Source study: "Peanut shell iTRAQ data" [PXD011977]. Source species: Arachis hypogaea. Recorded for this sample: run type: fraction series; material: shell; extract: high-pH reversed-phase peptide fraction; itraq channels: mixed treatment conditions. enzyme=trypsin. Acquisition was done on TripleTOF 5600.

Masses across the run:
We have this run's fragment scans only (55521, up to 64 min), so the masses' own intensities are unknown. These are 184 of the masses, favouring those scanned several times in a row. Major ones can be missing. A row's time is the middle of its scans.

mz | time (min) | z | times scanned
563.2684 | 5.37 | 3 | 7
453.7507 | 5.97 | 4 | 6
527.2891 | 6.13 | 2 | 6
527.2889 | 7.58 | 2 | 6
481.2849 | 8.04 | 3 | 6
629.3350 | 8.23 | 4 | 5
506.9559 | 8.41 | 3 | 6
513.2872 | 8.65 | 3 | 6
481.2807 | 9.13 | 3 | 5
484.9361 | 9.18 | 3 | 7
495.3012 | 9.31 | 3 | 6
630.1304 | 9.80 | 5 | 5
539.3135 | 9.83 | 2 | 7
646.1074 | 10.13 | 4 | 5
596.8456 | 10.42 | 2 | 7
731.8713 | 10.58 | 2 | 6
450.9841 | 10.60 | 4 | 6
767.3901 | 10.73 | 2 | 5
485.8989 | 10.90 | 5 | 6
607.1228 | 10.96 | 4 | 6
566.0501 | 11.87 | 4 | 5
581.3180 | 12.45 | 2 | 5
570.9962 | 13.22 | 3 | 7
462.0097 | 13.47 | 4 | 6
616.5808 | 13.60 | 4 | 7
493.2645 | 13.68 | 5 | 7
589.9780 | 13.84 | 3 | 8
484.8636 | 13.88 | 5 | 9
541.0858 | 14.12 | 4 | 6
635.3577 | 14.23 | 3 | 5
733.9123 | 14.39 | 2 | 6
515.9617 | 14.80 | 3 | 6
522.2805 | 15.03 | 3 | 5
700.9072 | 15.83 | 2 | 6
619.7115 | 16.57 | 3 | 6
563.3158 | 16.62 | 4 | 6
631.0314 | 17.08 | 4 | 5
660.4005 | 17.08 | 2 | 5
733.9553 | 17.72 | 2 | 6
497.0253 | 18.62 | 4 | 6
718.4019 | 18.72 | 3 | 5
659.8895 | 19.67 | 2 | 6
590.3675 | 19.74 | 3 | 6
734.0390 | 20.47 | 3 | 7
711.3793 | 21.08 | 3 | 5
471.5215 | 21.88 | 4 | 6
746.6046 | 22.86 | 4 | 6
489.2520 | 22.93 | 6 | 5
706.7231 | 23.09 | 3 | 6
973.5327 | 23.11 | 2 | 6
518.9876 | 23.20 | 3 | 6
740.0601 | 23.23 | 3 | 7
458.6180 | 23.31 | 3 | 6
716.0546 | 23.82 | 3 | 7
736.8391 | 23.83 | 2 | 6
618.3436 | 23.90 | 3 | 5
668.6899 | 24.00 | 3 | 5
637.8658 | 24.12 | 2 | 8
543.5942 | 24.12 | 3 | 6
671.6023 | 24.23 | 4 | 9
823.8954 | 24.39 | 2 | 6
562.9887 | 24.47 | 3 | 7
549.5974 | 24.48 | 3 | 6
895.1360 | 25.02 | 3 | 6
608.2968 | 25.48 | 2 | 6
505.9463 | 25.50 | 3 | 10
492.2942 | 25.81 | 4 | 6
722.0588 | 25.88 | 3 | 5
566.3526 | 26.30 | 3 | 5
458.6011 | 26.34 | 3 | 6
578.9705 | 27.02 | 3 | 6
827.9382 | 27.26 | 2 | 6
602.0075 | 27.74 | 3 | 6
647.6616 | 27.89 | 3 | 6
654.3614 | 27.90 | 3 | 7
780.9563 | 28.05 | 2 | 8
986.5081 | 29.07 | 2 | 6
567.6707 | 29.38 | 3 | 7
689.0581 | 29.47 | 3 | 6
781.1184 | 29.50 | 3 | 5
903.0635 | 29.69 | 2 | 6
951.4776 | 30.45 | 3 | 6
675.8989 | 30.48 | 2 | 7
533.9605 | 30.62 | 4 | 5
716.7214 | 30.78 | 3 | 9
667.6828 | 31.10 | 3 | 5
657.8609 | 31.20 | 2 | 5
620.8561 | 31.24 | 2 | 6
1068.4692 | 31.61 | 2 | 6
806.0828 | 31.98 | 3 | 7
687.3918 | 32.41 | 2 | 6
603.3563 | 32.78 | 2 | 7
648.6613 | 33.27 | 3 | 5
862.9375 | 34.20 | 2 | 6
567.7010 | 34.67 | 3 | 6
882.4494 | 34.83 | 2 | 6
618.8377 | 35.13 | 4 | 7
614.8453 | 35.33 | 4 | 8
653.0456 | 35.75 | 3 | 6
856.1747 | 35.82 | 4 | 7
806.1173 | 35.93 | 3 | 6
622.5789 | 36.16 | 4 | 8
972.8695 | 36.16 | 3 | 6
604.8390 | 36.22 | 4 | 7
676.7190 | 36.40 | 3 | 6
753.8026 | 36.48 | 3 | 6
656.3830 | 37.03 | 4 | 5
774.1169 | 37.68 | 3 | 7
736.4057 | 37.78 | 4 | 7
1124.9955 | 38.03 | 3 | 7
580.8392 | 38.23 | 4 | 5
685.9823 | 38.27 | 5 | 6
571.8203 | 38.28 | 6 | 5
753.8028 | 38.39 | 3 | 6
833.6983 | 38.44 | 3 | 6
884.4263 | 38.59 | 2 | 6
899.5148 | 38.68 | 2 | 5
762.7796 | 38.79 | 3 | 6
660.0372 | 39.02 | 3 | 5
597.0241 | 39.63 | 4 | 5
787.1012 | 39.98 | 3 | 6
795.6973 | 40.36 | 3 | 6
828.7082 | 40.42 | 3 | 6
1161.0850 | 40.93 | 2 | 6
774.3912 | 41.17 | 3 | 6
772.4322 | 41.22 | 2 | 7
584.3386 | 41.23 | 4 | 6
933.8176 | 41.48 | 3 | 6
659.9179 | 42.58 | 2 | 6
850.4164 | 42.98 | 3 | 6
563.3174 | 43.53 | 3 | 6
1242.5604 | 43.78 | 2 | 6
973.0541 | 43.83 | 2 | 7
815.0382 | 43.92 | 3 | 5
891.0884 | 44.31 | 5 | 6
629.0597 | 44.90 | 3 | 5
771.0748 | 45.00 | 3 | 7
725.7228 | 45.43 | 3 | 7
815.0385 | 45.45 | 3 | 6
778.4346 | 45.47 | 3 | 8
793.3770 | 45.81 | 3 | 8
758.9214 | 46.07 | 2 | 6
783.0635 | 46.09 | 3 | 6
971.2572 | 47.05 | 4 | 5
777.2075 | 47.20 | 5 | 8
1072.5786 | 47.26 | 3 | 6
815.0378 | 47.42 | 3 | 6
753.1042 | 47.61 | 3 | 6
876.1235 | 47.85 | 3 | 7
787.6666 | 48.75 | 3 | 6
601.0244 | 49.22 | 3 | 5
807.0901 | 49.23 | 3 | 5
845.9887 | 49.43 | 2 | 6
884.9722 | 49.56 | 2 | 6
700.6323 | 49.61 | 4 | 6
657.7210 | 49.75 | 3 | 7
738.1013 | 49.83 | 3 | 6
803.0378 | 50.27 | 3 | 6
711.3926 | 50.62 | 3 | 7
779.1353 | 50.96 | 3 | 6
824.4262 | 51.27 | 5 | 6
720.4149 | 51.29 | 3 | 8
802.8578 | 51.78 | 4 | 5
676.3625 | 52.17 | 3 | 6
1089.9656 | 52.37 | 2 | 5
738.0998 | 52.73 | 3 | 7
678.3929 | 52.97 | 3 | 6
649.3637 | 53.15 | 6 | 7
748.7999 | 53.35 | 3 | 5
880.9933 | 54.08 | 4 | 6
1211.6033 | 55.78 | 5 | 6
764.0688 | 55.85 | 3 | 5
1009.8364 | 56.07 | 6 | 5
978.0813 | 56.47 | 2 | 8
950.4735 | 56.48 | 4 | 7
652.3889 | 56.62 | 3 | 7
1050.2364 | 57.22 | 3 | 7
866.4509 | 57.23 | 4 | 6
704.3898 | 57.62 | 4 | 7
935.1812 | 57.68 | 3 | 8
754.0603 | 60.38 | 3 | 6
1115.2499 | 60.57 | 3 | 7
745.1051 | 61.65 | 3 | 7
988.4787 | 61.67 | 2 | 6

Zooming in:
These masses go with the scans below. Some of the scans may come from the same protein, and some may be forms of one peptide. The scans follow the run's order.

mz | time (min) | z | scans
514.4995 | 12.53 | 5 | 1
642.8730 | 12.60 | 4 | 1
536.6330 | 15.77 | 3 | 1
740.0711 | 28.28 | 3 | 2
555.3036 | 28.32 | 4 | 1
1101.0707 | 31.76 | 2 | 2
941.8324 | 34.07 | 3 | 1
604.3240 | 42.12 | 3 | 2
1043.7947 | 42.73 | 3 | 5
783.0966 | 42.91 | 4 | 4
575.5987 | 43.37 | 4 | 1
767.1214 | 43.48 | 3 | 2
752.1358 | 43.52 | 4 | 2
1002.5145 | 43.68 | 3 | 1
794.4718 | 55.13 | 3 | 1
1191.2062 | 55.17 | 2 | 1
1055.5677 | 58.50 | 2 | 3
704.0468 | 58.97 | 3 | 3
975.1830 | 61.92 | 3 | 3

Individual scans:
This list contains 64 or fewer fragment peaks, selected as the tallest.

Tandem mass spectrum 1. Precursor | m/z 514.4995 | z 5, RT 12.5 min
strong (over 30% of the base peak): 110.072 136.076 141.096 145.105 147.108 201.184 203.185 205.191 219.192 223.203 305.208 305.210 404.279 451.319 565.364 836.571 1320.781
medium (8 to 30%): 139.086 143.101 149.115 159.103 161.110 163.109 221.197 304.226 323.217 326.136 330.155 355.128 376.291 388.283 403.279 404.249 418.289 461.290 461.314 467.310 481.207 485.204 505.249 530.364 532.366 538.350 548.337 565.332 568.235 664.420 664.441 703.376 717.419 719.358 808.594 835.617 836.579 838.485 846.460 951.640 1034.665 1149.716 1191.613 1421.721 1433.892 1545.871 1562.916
Fragment assignments: intact tag at 305.210; a1 at 376.291; b1 at 404.279; y1 at 451.319; y2-NH3 at 548.337; y2 at 565.364; y3 at 664.420; b8²⁺ at 717.419; a2 at 808.594; b2 at 836.579; b10²⁺ at 846.460; b4 at 1034.665; b5 at 1149.716; b7 at 1320.781; b9-NH3 at 1545.871; b9 at 1562.916
Possible identities:
#1 (+304.21)-VK(+304.21)PTN(+0.98)GNLEENVVNK(+304.21), strong
#2 (+304.21)-VK(+304.21)PTNGN(+0.98)LEENVVNK(+304.21), very weak
Same sequence; the site is what is uncertain.
From: J domain-containing protein (Ahy_A06g030759, A0A445CXA3)

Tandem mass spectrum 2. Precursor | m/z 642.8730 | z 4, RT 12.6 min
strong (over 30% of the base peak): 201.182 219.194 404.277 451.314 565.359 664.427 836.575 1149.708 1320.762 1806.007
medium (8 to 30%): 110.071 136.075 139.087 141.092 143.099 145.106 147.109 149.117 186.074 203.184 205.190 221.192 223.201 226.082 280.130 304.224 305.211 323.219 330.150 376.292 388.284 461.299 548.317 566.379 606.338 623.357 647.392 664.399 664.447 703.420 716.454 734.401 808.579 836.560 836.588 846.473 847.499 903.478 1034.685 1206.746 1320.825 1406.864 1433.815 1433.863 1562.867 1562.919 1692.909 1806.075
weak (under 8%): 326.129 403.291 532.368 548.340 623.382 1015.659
The same neutral mass as scan 1, at another charge and at about the same time. Recurring here: scan 1's b4, b5, b7, b9, b10²⁺, y1, y2 and y3.
Fragment assignments: intact tag at 305.211; a1 at 376.292; b1 at 404.277; y1 at 451.314; y2-NH3 at 548.340; y2 at 565.359; y3-NH3 at 647.392; y3 at 664.427; a2 at 808.579; b2 at 836.588; b10²⁺ at 846.473; b4 at 1034.685; b5 at 1149.708; b6 at 1206.746; b7 at 1320.762; b8 at 1433.863; b9 at 1562.919; b11 at 1806.007
Possible identities:
#1 (+304.21)-VK(+304.21)PTN(+0.98)GNLEENVVNK(+304.21), strong
From: J domain-containing protein (Ahy_A06g030759, A0A445CXA3)

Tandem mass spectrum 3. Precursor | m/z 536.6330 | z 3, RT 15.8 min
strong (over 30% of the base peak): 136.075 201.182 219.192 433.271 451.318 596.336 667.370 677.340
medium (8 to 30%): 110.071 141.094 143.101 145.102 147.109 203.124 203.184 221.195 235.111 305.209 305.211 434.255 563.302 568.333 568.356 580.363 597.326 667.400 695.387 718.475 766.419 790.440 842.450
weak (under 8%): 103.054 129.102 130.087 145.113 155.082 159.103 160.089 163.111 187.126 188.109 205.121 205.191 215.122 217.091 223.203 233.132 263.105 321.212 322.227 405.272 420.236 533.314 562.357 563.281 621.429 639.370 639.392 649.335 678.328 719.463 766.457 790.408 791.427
Fragment assignments: Y immonium at 136.075; internal-FD at 263.105; intact tag at 305.211; a1 at 405.272; b1 at 433.271; y1 at 451.318; a2 at 568.333; y2 at 580.363; b2 at 596.336; a3 at 639.370; b3 at 667.370; y3 at 695.387; y4 at 842.450
Possible identities:
#1 (+304.21)-QYAVFDEK(+304.21), very strong
From: Reticulon-like protein (Ahy_A02g009842, A0A445EI82)

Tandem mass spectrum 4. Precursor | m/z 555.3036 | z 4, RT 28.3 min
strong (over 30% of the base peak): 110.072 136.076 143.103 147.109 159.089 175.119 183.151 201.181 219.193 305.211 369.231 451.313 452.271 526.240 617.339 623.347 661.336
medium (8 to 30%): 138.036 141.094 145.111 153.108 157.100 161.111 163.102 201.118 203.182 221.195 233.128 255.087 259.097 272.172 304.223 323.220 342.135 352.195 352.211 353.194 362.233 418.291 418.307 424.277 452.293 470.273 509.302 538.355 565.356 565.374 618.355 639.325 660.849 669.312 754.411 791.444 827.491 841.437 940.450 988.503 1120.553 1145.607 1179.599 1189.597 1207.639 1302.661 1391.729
Fragment assignments: y1 at 175.119; y2 at 272.172; intact tag at 305.211; y3-NH3 at 352.195; y3 at 369.231; y4 at 470.273; y5 at 617.339; b9²⁺ at 660.849; y7 at 827.491; b7 at 1120.553; b8-H2O at 1189.597; b9-H2O at 1302.661; b10 at 1391.729
Possible identities:
#1 (+304.21)-FPGRDNESLAPIFTPPR, very strong
From: VHS domain-containing protein (Ahy_A05g024876, A0A445D6X5)

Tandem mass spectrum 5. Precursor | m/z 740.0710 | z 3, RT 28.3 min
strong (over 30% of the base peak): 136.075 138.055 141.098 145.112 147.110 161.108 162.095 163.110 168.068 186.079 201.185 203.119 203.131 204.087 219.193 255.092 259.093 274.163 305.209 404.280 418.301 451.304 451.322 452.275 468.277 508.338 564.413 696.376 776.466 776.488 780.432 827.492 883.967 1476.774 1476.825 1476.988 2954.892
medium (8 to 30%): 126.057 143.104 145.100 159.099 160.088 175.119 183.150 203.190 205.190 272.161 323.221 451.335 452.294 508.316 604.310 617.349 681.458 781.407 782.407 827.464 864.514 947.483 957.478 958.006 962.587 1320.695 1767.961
Fragment assignments: y1 at 175.119; b1 at 452.275; b8²⁺ at 604.310; y5 at 617.349; b10²⁺ at 696.376; y7 at 827.464; y16²⁺ at 883.967; b9 at 1320.695
Possible identities:
#1 (+304.21)-FPGRDNESLAPIFTPPR, strong
From: VHS domain-containing protein (Ahy_A05g024876, A0A445D6X5)

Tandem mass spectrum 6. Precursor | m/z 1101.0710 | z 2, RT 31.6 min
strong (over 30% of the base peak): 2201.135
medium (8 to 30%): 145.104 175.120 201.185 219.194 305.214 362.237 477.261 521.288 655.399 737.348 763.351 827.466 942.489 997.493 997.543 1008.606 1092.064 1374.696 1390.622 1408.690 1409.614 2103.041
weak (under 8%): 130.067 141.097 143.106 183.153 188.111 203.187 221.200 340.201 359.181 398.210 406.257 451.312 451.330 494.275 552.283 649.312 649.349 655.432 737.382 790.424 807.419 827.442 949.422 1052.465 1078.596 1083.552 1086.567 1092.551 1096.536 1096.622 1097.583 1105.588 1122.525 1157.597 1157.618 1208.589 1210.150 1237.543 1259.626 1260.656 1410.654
Fragment assignments: b1 at 406.257; y1 at 451.312; b2 at 521.288; y3 at 655.399; b4 at 737.348; y5 at 827.466; y6 at 942.489; b6 at 997.493; p-H2O²⁺ at 1092.064; p-NH3²⁺ at 1092.551; b8 at 1259.626; b9 at 1374.696
Possible identities:
#1 (+304.21)-TN(+0.98)TDFLVYN(+0.98)GDGFK(+304.21), strong
From: 23 kDa subunit of oxygen evolving system of photosystem II (Ahy_A07g035371, A0A445CDV1)

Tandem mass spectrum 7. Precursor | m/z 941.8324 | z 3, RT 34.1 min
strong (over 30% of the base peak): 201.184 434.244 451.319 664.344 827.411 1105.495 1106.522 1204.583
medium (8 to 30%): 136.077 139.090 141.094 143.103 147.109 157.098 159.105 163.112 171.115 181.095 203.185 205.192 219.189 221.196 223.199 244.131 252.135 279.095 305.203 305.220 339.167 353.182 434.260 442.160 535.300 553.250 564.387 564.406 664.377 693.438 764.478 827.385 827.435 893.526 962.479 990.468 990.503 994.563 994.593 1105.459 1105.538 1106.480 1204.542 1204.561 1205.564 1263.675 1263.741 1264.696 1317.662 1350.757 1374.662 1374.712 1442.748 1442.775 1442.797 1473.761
Fragment assignments: Y immonium at 136.077; internal-GV at 157.098; internal-GVS at 244.131; internal-YD at 279.095; b1 at 434.260; internal-YYD at 442.160; y1 at 451.319; b2 at 535.300; y2 at 564.406; b3 at 664.344; y3 at 693.438; y4 at 764.478; b4 at 827.411; y5 at 893.526; a5 at 962.479; b5 at 990.468; y6 at 994.563; b6 at 1105.495; b7 at 1204.561; b7 isotope at 1205.564; b8 at 1317.662; y10 at 1350.757; b9 at 1374.662; b10 at 1473.761
Possible identities:
#1 (+304.21)-ETEYYDVLGVSPTATEAEIK(+304.21), very strong
From: J domain-containing protein (Ahy_A06g030759, A0A445CXA3)

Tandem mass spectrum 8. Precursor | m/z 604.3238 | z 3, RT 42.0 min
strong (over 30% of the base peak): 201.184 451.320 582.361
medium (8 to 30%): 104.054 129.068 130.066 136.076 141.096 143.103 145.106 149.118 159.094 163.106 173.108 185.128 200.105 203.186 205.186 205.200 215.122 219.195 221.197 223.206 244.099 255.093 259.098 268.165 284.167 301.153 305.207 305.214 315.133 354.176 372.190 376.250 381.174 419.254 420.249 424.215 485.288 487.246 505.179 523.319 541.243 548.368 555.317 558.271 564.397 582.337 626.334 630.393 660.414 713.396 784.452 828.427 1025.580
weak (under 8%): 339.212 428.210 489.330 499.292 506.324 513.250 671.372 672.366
Fragment assignments: M immonium at 104.054; W immonium at 159.094; internal-AGA at 200.105; internal-TAQ at 301.153; intact tag at 305.214; internal-AGAD at 315.133; internal-TAQA at 372.190; y1 at 451.320; b5-NH3 at 541.243; b5 at 558.271; y2 at 582.361; y3 at 713.396; y4 at 828.427
Possible identities:
#1 WTAQALLAGADMMK(+304.21), strong
From: Eukaryotic translation initiation factor 3 subunit D (Ahy_A10g051089, A0A444WYH7)

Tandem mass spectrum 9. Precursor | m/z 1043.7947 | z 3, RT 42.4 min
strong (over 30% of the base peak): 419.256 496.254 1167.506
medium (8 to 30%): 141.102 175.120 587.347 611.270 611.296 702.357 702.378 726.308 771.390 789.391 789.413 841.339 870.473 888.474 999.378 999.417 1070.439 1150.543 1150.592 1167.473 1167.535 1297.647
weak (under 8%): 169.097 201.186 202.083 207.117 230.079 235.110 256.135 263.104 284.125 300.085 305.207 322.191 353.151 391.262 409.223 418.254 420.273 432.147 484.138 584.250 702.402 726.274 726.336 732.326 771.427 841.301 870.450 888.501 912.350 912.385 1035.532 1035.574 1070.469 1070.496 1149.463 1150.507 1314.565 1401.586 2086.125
Fragment assignments: internal-PA-CO at 141.102; internal-PA at 169.097; y1 at 175.120; internal-SN at 202.083; internal-ND at 230.079; internal-FS at 235.110; internal-FD at 263.104; internal-PAD at 284.125; y2 at 322.191; a1 at 391.262; y3 at 409.223; b1 at 419.256; y4 at 496.254; y11²⁺ at 584.250; b3 at 587.347; y5 at 611.270; b4 at 702.378; y6 at 726.308; b5-H2O at 771.390; b5 at 789.413; y7 at 841.339; b6-H2O at 870.473; b6 at 888.474; y8 at 912.385; y9 at 999.417; b7 at 1035.532; y10 at 1070.439; y11-H2O at 1149.463; b8 at 1150.592; y11 at 1167.506; b9 at 1297.647; y12 at 1314.565; y13 at 1401.586
Possible identities:
#1 (+304.21)-NPADSVFDFSNDDSFPASADDDSSFR, very strong
From: Eukaryotic translation initiation factor 3 subunit D (Ahy_A10g051089, A0A444WYH7)

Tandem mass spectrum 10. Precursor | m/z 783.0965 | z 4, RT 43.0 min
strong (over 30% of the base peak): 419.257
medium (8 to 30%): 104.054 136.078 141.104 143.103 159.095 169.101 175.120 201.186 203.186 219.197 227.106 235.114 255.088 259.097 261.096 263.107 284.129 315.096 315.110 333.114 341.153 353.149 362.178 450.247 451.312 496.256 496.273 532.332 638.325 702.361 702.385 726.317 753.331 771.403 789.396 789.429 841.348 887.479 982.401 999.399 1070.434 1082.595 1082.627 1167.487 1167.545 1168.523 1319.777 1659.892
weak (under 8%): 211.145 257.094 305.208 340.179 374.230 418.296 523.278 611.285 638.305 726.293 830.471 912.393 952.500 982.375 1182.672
The same neutral mass as scan 9, at another charge. Shared peaks include scan 9's y1, y4, y5, y6, y7, y9, y10 and y11.
Fragment assignments: y1 at 175.120; b1 at 419.257; y4 at 496.256; y5 at 611.285; b4 at 702.361; y6 at 726.317; b5-H2O at 771.403; b5 at 789.396; y7 at 841.348; y9-NH3 at 982.375; y9 at 999.399; y10 at 1070.434; y11 at 1167.487
Possible identities:
#1 (+304.21)-NPADSVFDFSNDDSFPASADDDSSFR, strong
From: Eukaryotic translation initiation factor 3 subunit D (Ahy_A10g051089, A0A444WYH7)

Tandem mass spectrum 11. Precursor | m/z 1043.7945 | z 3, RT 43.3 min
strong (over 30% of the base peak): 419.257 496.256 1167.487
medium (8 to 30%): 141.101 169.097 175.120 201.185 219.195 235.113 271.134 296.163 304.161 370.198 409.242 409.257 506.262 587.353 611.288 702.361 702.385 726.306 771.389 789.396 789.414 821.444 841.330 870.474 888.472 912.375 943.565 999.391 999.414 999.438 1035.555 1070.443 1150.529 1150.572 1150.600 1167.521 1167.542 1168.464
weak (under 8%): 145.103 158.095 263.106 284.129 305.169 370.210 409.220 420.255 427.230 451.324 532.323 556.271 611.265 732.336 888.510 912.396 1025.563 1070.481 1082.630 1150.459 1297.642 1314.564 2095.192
Same precursor as scan 9. Recurring here: scan 9's y3, y4, y6, y7, y8, y10, y11 and y12.
Fragment assignments: y1-NH3 at 158.095; internal-PA at 169.097; y1 at 175.120; internal-FD at 263.106; y3 at 409.220; b1 at 419.257; y4 at 496.256; b3 at 587.353; y5 at 611.288; b4 at 702.361; y6 at 726.306; b5-H2O at 771.389; b5 at 789.396; y7 at 841.330; b6-H2O at 870.474; b6 at 888.472; y8 at 912.375; y9 at 999.391; b7 at 1035.555; y10 at 1070.443; y11-NH3 at 1150.459; b8 at 1150.572; y11 at 1167.487; b9 at 1297.642; y12 at 1314.564
Possible identities:
#1 (+304.21)-NPADSVFDFSNDDSFPASADDDSSFR, very strong
From: Eukaryotic translation initiation factor 3 subunit D (Ahy_A10g051089, A0A444WYH7)

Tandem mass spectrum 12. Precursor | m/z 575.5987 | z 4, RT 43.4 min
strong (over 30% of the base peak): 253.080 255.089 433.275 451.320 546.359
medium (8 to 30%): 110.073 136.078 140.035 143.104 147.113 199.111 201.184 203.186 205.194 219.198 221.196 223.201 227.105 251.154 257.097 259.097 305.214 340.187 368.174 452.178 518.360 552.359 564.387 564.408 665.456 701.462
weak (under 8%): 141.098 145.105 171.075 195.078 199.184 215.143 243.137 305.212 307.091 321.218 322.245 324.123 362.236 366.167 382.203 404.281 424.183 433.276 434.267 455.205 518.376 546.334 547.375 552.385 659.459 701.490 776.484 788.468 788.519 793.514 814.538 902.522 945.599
Fragment assignments: H immonium at 110.073; intact tag at 305.214; internal-PEL at 340.187; b1 at 433.275; y8³⁺ at 434.267; y1 at 451.320; a2 at 518.360; b2 at 546.359; y2-NH3 at 547.375; y2 at 564.408; y3 at 701.462; b4 at 788.468; y4 at 814.538; b5 at 902.522; y5 at 945.599
Possible identities:
#1 (+304.21)-QLIENPELLMLHLK(+304.21), very strong
From: Dihydrolipoamide acetyltransferase component of pyruvate dehydrogenase complex (Ahy_B01g055632, A0A445AWR5)

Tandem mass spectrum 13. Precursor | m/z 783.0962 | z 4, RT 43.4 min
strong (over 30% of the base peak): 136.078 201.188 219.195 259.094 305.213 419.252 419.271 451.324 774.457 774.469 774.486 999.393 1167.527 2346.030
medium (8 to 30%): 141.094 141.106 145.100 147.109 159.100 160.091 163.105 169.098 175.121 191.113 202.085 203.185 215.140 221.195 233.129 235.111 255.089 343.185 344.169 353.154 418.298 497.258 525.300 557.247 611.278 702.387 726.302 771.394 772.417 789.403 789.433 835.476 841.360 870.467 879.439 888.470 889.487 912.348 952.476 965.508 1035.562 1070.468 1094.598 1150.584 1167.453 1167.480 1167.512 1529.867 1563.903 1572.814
The same precursor as scan 10 and at about the same time. Shared peaks include scan 10's b1, b5, y1, y5, y6, y9 and y11.
Fragment assignments: y1 at 175.121; intact tag at 305.213; b1 at 419.252; y5 at 611.278; y6 at 726.302; b5-H2O at 771.394; b5 at 789.403; b6-H2O at 870.467; b6 at 888.470; y9 at 999.393; b7 at 1035.562; b8 at 1150.584; y11 at 1167.480
Possible identities:
#1 (+304.21)-NPADSVFDFSNDDSFPASADDDSSFR, strong
From: Eukaryotic translation initiation factor 3 subunit D (Ahy_A10g051089, A0A444WYH7)

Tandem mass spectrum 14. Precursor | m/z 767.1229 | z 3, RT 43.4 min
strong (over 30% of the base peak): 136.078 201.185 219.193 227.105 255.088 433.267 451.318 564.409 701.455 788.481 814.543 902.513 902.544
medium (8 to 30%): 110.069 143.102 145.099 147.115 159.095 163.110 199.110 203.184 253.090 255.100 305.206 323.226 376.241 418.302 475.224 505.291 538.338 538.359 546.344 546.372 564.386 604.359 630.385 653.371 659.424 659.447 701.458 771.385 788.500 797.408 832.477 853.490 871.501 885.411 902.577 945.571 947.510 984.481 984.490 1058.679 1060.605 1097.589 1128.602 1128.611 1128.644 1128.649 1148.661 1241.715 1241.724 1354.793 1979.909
The same neutral mass as scan 12, in a different charge state and at about the same time. Shared peaks include that scan's b1, b4, b5, y1, y2, y3 and y4.
Fragment assignments: H immonium at 110.069; b1 at 433.267; y1 at 451.318; b2 at 546.344; y2 at 564.409; b3 at 659.447; y3 at 701.458; b4 at 788.481; y4 at 814.543; b5 at 902.513; y5 at 945.571; y6 at 1058.679; b7 at 1128.611; b8 at 1241.715; b9 at 1354.793
Possible identities:
#1 (+304.21)-QLIENPELLMLHLK(+304.21), very strong
From: Dihydrolipoamide acetyltransferase component of pyruvate dehydrogenase complex (Ahy_B01g055632, A0A445AWR5)

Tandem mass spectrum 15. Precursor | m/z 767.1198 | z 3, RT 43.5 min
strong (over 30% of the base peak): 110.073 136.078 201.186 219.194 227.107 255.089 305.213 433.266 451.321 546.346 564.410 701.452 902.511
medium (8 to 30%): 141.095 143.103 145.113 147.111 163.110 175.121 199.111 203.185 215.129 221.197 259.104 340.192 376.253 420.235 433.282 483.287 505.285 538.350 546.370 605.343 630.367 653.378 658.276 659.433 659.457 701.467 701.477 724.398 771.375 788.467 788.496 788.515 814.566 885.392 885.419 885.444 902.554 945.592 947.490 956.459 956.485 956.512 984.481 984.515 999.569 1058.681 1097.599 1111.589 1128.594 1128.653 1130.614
The same precursor as scan 14 and at about the same time. Shared peaks include that scan's b3, b4, b5, y1, y2, y3, y5 and y6.
Fragment assignments: H immonium at 110.073; intact tag at 305.213; b1 at 433.266; y1 at 451.321; b2 at 546.346; y2 at 564.410; b3 at 659.433; y3 at 701.467; b4 at 788.496; y4 at 814.566; b5 at 902.511; y5 at 945.592; b6 at 999.569; y6 at 1058.681; b7-NH3 at 1111.589
Possible identities:
#1 (+304.21)-QLIENPELLMLHLK(+304.21), strong
From: Dihydrolipoamide acetyltransferase component of pyruvate dehydrogenase complex (Ahy_B01g055632, A0A445AWR5)

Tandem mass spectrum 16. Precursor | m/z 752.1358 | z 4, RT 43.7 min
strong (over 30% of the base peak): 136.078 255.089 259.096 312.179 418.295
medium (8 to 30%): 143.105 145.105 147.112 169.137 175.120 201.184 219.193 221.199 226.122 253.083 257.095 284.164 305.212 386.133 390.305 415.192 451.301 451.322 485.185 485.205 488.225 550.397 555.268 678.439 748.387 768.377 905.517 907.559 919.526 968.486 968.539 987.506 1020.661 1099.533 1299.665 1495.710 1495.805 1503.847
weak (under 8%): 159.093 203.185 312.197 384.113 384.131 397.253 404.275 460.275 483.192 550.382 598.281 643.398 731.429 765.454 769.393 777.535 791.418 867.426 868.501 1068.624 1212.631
Fragment assignments: Y immonium at 136.078; y1 at 175.120; intact tag at 305.212; y2 at 312.179; a1 at 390.305; b1 at 418.295; y5 at 555.268; b3 at 643.398; y14²⁺ at 748.387; y7 at 768.377; y8 at 867.426; b5 at 905.517; y9 at 968.486; y10 at 1099.533; y11 at 1212.631; y12 at 1299.665
Possible identities:
#1 (+304.21)-IPQFDGN(+0.98)GNVYPVSLMTVNVGADHR, moderate
#2 (+304.21)-IPQFDGNGNVYPVSLMTVNVGADHR selected as M+1, very weak
#3 (+304.21)-IPQFDGNGN(+0.98)VYPVSLMTVNVGADHR, very weak
The 1 Da shift has two readings: isotope or deamidation.
From: Dihydrolipoamide acetyltransferase component of pyruvate dehydrogenase complex (Ahy_B01g055632, A0A445AWR5)

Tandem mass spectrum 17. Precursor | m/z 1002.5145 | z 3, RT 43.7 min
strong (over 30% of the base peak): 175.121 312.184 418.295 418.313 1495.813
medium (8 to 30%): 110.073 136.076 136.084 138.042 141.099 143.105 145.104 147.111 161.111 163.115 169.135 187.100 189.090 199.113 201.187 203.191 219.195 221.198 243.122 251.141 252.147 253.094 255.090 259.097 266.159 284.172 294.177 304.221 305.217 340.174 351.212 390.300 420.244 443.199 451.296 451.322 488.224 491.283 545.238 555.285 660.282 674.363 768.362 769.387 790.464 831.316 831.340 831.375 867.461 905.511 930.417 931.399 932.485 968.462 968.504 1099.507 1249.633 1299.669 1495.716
Fragment assignments: H immonium at 110.073; Y immonium at 136.076; y1 at 175.121; intact tag at 305.217; y2 at 312.184; a1 at 390.300; b1 at 418.295; internal-PQFDG at 545.238; y7 at 768.362; b4 at 790.464; y8 at 867.461; b5 at 905.511; y9 at 968.504; y21-H2O²⁺ at 1099.507; y12 at 1299.669
Possible identities:
#1 (+304.21)-IPQFDGN(+0.98)GNVYPVSLMTVNVGADHR, weak
#2 (+304.21)-IPQFDGNGNVYPVSLMTVNVGADHR selected as M+1, very weak
#3 (+304.21)-IPQFDGNGN(+0.98)VYPVSLMTVNVGADHR, very weak
From: Dihydrolipoamide acetyltransferase component of pyruvate dehydrogenase complex (Ahy_B01g055632, A0A445AWR5), if the peptide is right

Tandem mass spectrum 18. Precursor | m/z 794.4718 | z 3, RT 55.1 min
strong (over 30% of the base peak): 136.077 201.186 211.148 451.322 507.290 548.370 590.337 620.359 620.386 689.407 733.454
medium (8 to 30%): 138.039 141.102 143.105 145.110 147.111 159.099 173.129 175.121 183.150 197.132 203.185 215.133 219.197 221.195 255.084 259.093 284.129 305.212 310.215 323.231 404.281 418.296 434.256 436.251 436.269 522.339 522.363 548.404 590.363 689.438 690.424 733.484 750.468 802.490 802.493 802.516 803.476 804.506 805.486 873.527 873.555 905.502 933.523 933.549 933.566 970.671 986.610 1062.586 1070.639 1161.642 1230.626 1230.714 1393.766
Fragment assignments: Y immonium at 136.077; intact tag at 305.212; internal-PIV at 310.215; b1 at 436.251; y1 at 451.322; b2 at 507.290; y2 at 548.370; b3 at 620.386; b4 at 733.454; b5 at 804.506; b6 at 933.549; y6 at 970.671; b7 at 1062.586; b8 at 1161.642; b10-H2O at 1393.766
Possible identities:
#1 (+304.21)-MALIAEEVSYPIVIPK(+304.21), very strong
From: glucan endo-1,3-beta-D-glucosidase (Ahy_A04g017529, A0A445DBB9)

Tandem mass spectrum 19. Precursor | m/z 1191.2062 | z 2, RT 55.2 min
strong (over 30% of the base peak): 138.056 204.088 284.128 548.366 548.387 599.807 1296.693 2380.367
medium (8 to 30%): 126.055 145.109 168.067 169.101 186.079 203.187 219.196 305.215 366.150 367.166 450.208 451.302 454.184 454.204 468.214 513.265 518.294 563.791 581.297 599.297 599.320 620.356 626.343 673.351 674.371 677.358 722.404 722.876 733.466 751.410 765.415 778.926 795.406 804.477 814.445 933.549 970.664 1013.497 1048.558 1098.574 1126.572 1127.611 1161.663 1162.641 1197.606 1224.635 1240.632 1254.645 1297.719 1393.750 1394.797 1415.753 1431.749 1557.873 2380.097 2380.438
The same neutral mass as scan 18, at another charge and at about the same time. Recurring here: scan 18's b4, b6, b8 and y6.
Fragment assignments: intact tag at 305.215; b4 at 733.466; b6 at 933.549; y6 at 970.664; b8 at 1161.663; b10-H2O at 1393.750
Possible identities:
#1 (+304.21)-MALIAEEVSYPIVIPK(+304.21), strong
From: glucan endo-1,3-beta-D-glucosidase (Ahy_A04g017529, A0A445DBB9)

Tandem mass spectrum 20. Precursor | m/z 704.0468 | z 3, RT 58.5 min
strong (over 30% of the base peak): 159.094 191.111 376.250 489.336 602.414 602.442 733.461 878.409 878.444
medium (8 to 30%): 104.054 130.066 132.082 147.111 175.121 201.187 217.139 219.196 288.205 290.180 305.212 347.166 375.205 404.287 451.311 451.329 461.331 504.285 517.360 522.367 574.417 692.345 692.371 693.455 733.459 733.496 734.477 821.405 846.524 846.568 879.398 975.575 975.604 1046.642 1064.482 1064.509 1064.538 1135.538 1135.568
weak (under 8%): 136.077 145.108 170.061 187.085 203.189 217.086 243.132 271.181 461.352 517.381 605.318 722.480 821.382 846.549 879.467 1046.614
Fragment assignments: M immonium at 104.054; W immonium at 159.094; y1 at 175.121; internal-IE at 243.132; y2-NH3 at 271.181; y2 at 288.205; intact tag at 305.212; b1 at 376.250; a2 at 461.331; b2 at 489.336; y4 at 504.285; a3 at 574.417; b3 at 602.414; y5 at 605.318; y6 at 692.345; b4 at 733.459; y7 at 821.405; b5 at 846.549; y8 at 878.409; b6 at 975.575; b7 at 1046.614; y9 at 1064.509; y10 at 1135.538
Possible identities:
#1 (+304.21)-ALIMIEAWGESTSELR, very strong
From: VHS domain-containing protein (Ahy_A05g024876, A0A445D6X5)

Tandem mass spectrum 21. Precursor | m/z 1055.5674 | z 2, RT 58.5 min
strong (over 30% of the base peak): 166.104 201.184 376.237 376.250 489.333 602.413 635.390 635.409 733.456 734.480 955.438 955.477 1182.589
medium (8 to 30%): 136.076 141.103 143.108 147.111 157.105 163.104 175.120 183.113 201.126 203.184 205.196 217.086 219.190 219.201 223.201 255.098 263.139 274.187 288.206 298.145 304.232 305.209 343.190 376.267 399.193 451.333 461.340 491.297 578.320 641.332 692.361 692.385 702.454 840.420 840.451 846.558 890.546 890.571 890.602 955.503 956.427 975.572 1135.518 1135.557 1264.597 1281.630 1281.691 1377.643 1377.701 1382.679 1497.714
The same neutral mass as scan 20, at another charge and at about the same time. The peaks in common include that scan's b3, b4, b5, b6, y1, y2, y6 and y10.
Fragment assignments: y1 at 175.120; y2 at 288.206; b1 at 376.250; a2 at 461.340; b2 at 489.333; b3 at 602.413; y6 at 692.361; b4 at 733.456; b5 at 846.558; b6 at 975.572; y10 at 1135.557; y11 at 1264.597; y12 at 1377.643
Possible identities:
#1 (+304.21)-ALIMIEAWGESTSELR, very strong
From: VHS domain-containing protein (Ahy_A05g024876, A0A445D6X5)

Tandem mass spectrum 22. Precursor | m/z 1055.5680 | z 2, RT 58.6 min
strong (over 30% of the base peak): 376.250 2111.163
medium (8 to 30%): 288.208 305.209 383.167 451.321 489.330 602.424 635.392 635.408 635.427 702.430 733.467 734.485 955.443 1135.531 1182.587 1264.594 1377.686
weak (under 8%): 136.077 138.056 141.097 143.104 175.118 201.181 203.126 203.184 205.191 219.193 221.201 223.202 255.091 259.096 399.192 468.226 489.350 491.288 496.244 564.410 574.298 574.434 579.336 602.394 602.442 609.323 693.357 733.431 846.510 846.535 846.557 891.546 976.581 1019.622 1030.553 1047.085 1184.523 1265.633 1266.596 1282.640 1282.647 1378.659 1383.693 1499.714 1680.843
The same precursor as scan 21 and at about the same time. Recurring here: scan 21's b1, b2, b3, b4, y1, y2, y10 and y11.
Fragment assignments: y1 at 175.118; y2 at 288.208; b1 at 376.250; b2 at 489.330; a3 at 574.434; b3 at 602.424; b4 at 733.467; b5 at 846.535; y10 at 1135.531; y11 at 1264.594; y12 at 1377.686
Possible identities:
#1 (+304.21)-ALIMIEAWGESTSELR, very strong
From: VHS domain-containing protein (Ahy_A05g024876, A0A445D6X5)

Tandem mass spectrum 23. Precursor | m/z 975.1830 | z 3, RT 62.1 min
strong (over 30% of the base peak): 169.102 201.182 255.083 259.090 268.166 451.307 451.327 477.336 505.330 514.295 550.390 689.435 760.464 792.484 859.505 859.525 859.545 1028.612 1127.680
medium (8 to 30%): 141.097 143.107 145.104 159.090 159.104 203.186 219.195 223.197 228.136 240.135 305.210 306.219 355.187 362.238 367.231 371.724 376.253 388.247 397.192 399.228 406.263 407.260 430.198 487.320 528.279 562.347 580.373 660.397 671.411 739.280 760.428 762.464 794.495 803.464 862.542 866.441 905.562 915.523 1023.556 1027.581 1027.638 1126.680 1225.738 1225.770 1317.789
Fragment assignments: none made
Possible identities: unidentified

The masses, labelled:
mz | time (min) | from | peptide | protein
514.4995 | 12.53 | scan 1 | (+304.21)-VK(+304.21)PTN(+0.98)GNLEENVVNK(+304.21) (site uncertain) | J domain-containing protein (A0A445CXA3)
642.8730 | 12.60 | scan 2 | (+304.21)-VK(+304.21)PTN(+0.98)GNLEENVVNK(+304.21) | J domain-containing protein (A0A445CXA3)
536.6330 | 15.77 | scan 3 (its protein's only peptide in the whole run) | (+304.21)-QYAVFDEK(+304.21) | Reticulon-like protein (A0A445EI82) (rests on one peptide)
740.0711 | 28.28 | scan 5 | (+304.21)-FPGRDNESLAPIFTPPR | VHS domain-containing protein (A0A445D6X5)
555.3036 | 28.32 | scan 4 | (+304.21)-FPGRDNESLAPIFTPPR | VHS domain-containing protein (A0A445D6X5)
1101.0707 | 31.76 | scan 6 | (+304.21)-TN(+0.98)TDFLVYN(+0.98)GDGFK(+304.21) | 23 kDa subunit of oxygen evolving system of photosystem II (A0A445CDV1)
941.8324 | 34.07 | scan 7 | (+304.21)-ETEYYDVLGVSPTATEAEIK(+304.21) | J domain-containing protein (A0A445CXA3)
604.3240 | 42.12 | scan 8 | WTAQALLAGADMMK(+304.21) | Eukaryotic translation initiation factor 3 subunit D (A0A444WYH7)
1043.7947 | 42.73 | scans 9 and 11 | (+304.21)-NPADSVFDFSNDDSFPASADDDSSFR | Eukaryotic translation initiation factor 3 subunit D (A0A444WYH7)
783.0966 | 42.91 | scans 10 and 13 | (+304.21)-NPADSVFDFSNDDSFPASADDDSSFR | Eukaryotic translation initiation factor 3 subunit D (A0A444WYH7)
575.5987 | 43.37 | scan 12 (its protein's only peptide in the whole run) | (+304.21)-QLIENPELLMLHLK(+304.21) | Dihydrolipoamide acetyltransferase component of pyruvate dehydrogenase complex (A0A445AWR5) (rests on one peptide)
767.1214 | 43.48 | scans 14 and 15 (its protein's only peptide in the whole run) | (+304.21)-QLIENPELLMLHLK(+304.21) | Dihydrolipoamide acetyltransferase component of pyruvate dehydrogenase complex (A0A445AWR5) (rests on one peptide)
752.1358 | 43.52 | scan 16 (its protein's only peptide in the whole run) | (+304.21)-IPQFDGN(+0.98)GNVYPVSLMTVNVGADHR (uncertain) | Dihydrolipoamide acetyltransferase component of pyruvate dehydrogenase complex (A0A445AWR5) (rests on one peptide)
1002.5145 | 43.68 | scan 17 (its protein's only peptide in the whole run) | (+304.21)-IPQFDGN(+0.98)GNVYPVSLMTVNVGADHR (only a guess) | Dihydrolipoamide acetyltransferase component of pyruvate dehydrogenase complex (A0A445AWR5), if the peptide is right (rests on one peptide)
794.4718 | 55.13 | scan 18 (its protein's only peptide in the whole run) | (+304.21)-MALIAEEVSYPIVIPK(+304.21) | glucan endo-1,3-beta-D-glucosidase (A0A445DBB9) (rests on one peptide)
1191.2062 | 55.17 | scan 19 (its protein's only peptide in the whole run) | (+304.21)-MALIAEEVSYPIVIPK(+304.21) | glucan endo-1,3-beta-D-glucosidase (A0A445DBB9) (rests on one peptide)
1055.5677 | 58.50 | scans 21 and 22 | (+304.21)-ALIMIEAWGESTSELR | VHS domain-containing protein (A0A445D6X5)
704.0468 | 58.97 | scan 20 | (+304.21)-ALIMIEAWGESTSELR | VHS domain-containing protein (A0A445D6X5)
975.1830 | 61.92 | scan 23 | no label | -

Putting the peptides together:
- Scans 1, 2 and 7: 2 peptides of J domain-containing protein (Ahy_A06g030759, A0A445CXA3). These scans cover residues 4-23 and 315-329 of its 402 residues.
- Scans 4, 5, 20, 21 and 22: 2 peptides of VHS domain-containing protein (Ahy_A05g024876, A0A445D6X5). These scans cover residues 188-203 and 222-238 of its 532 residues.
- Scans 8, 9, 10, 11 and 13: 2 peptides of Eukaryotic translation initiation factor 3 subunit D (Ahy_A10g051089, A0A444WYH7). These scans cover residues 67-92 and 432-445 of its 567 residues.
- Scans 12, 14, 15 and 16: 2 peptides of Dihydrolipoamide acetyltransferase component of pyruvate dehydrogenase complex (Ahy_B01g055632, A0A445AWR5). These scans cover residues 468-492 and 508-521 of its 521 residues. Scan 17 may belong here too.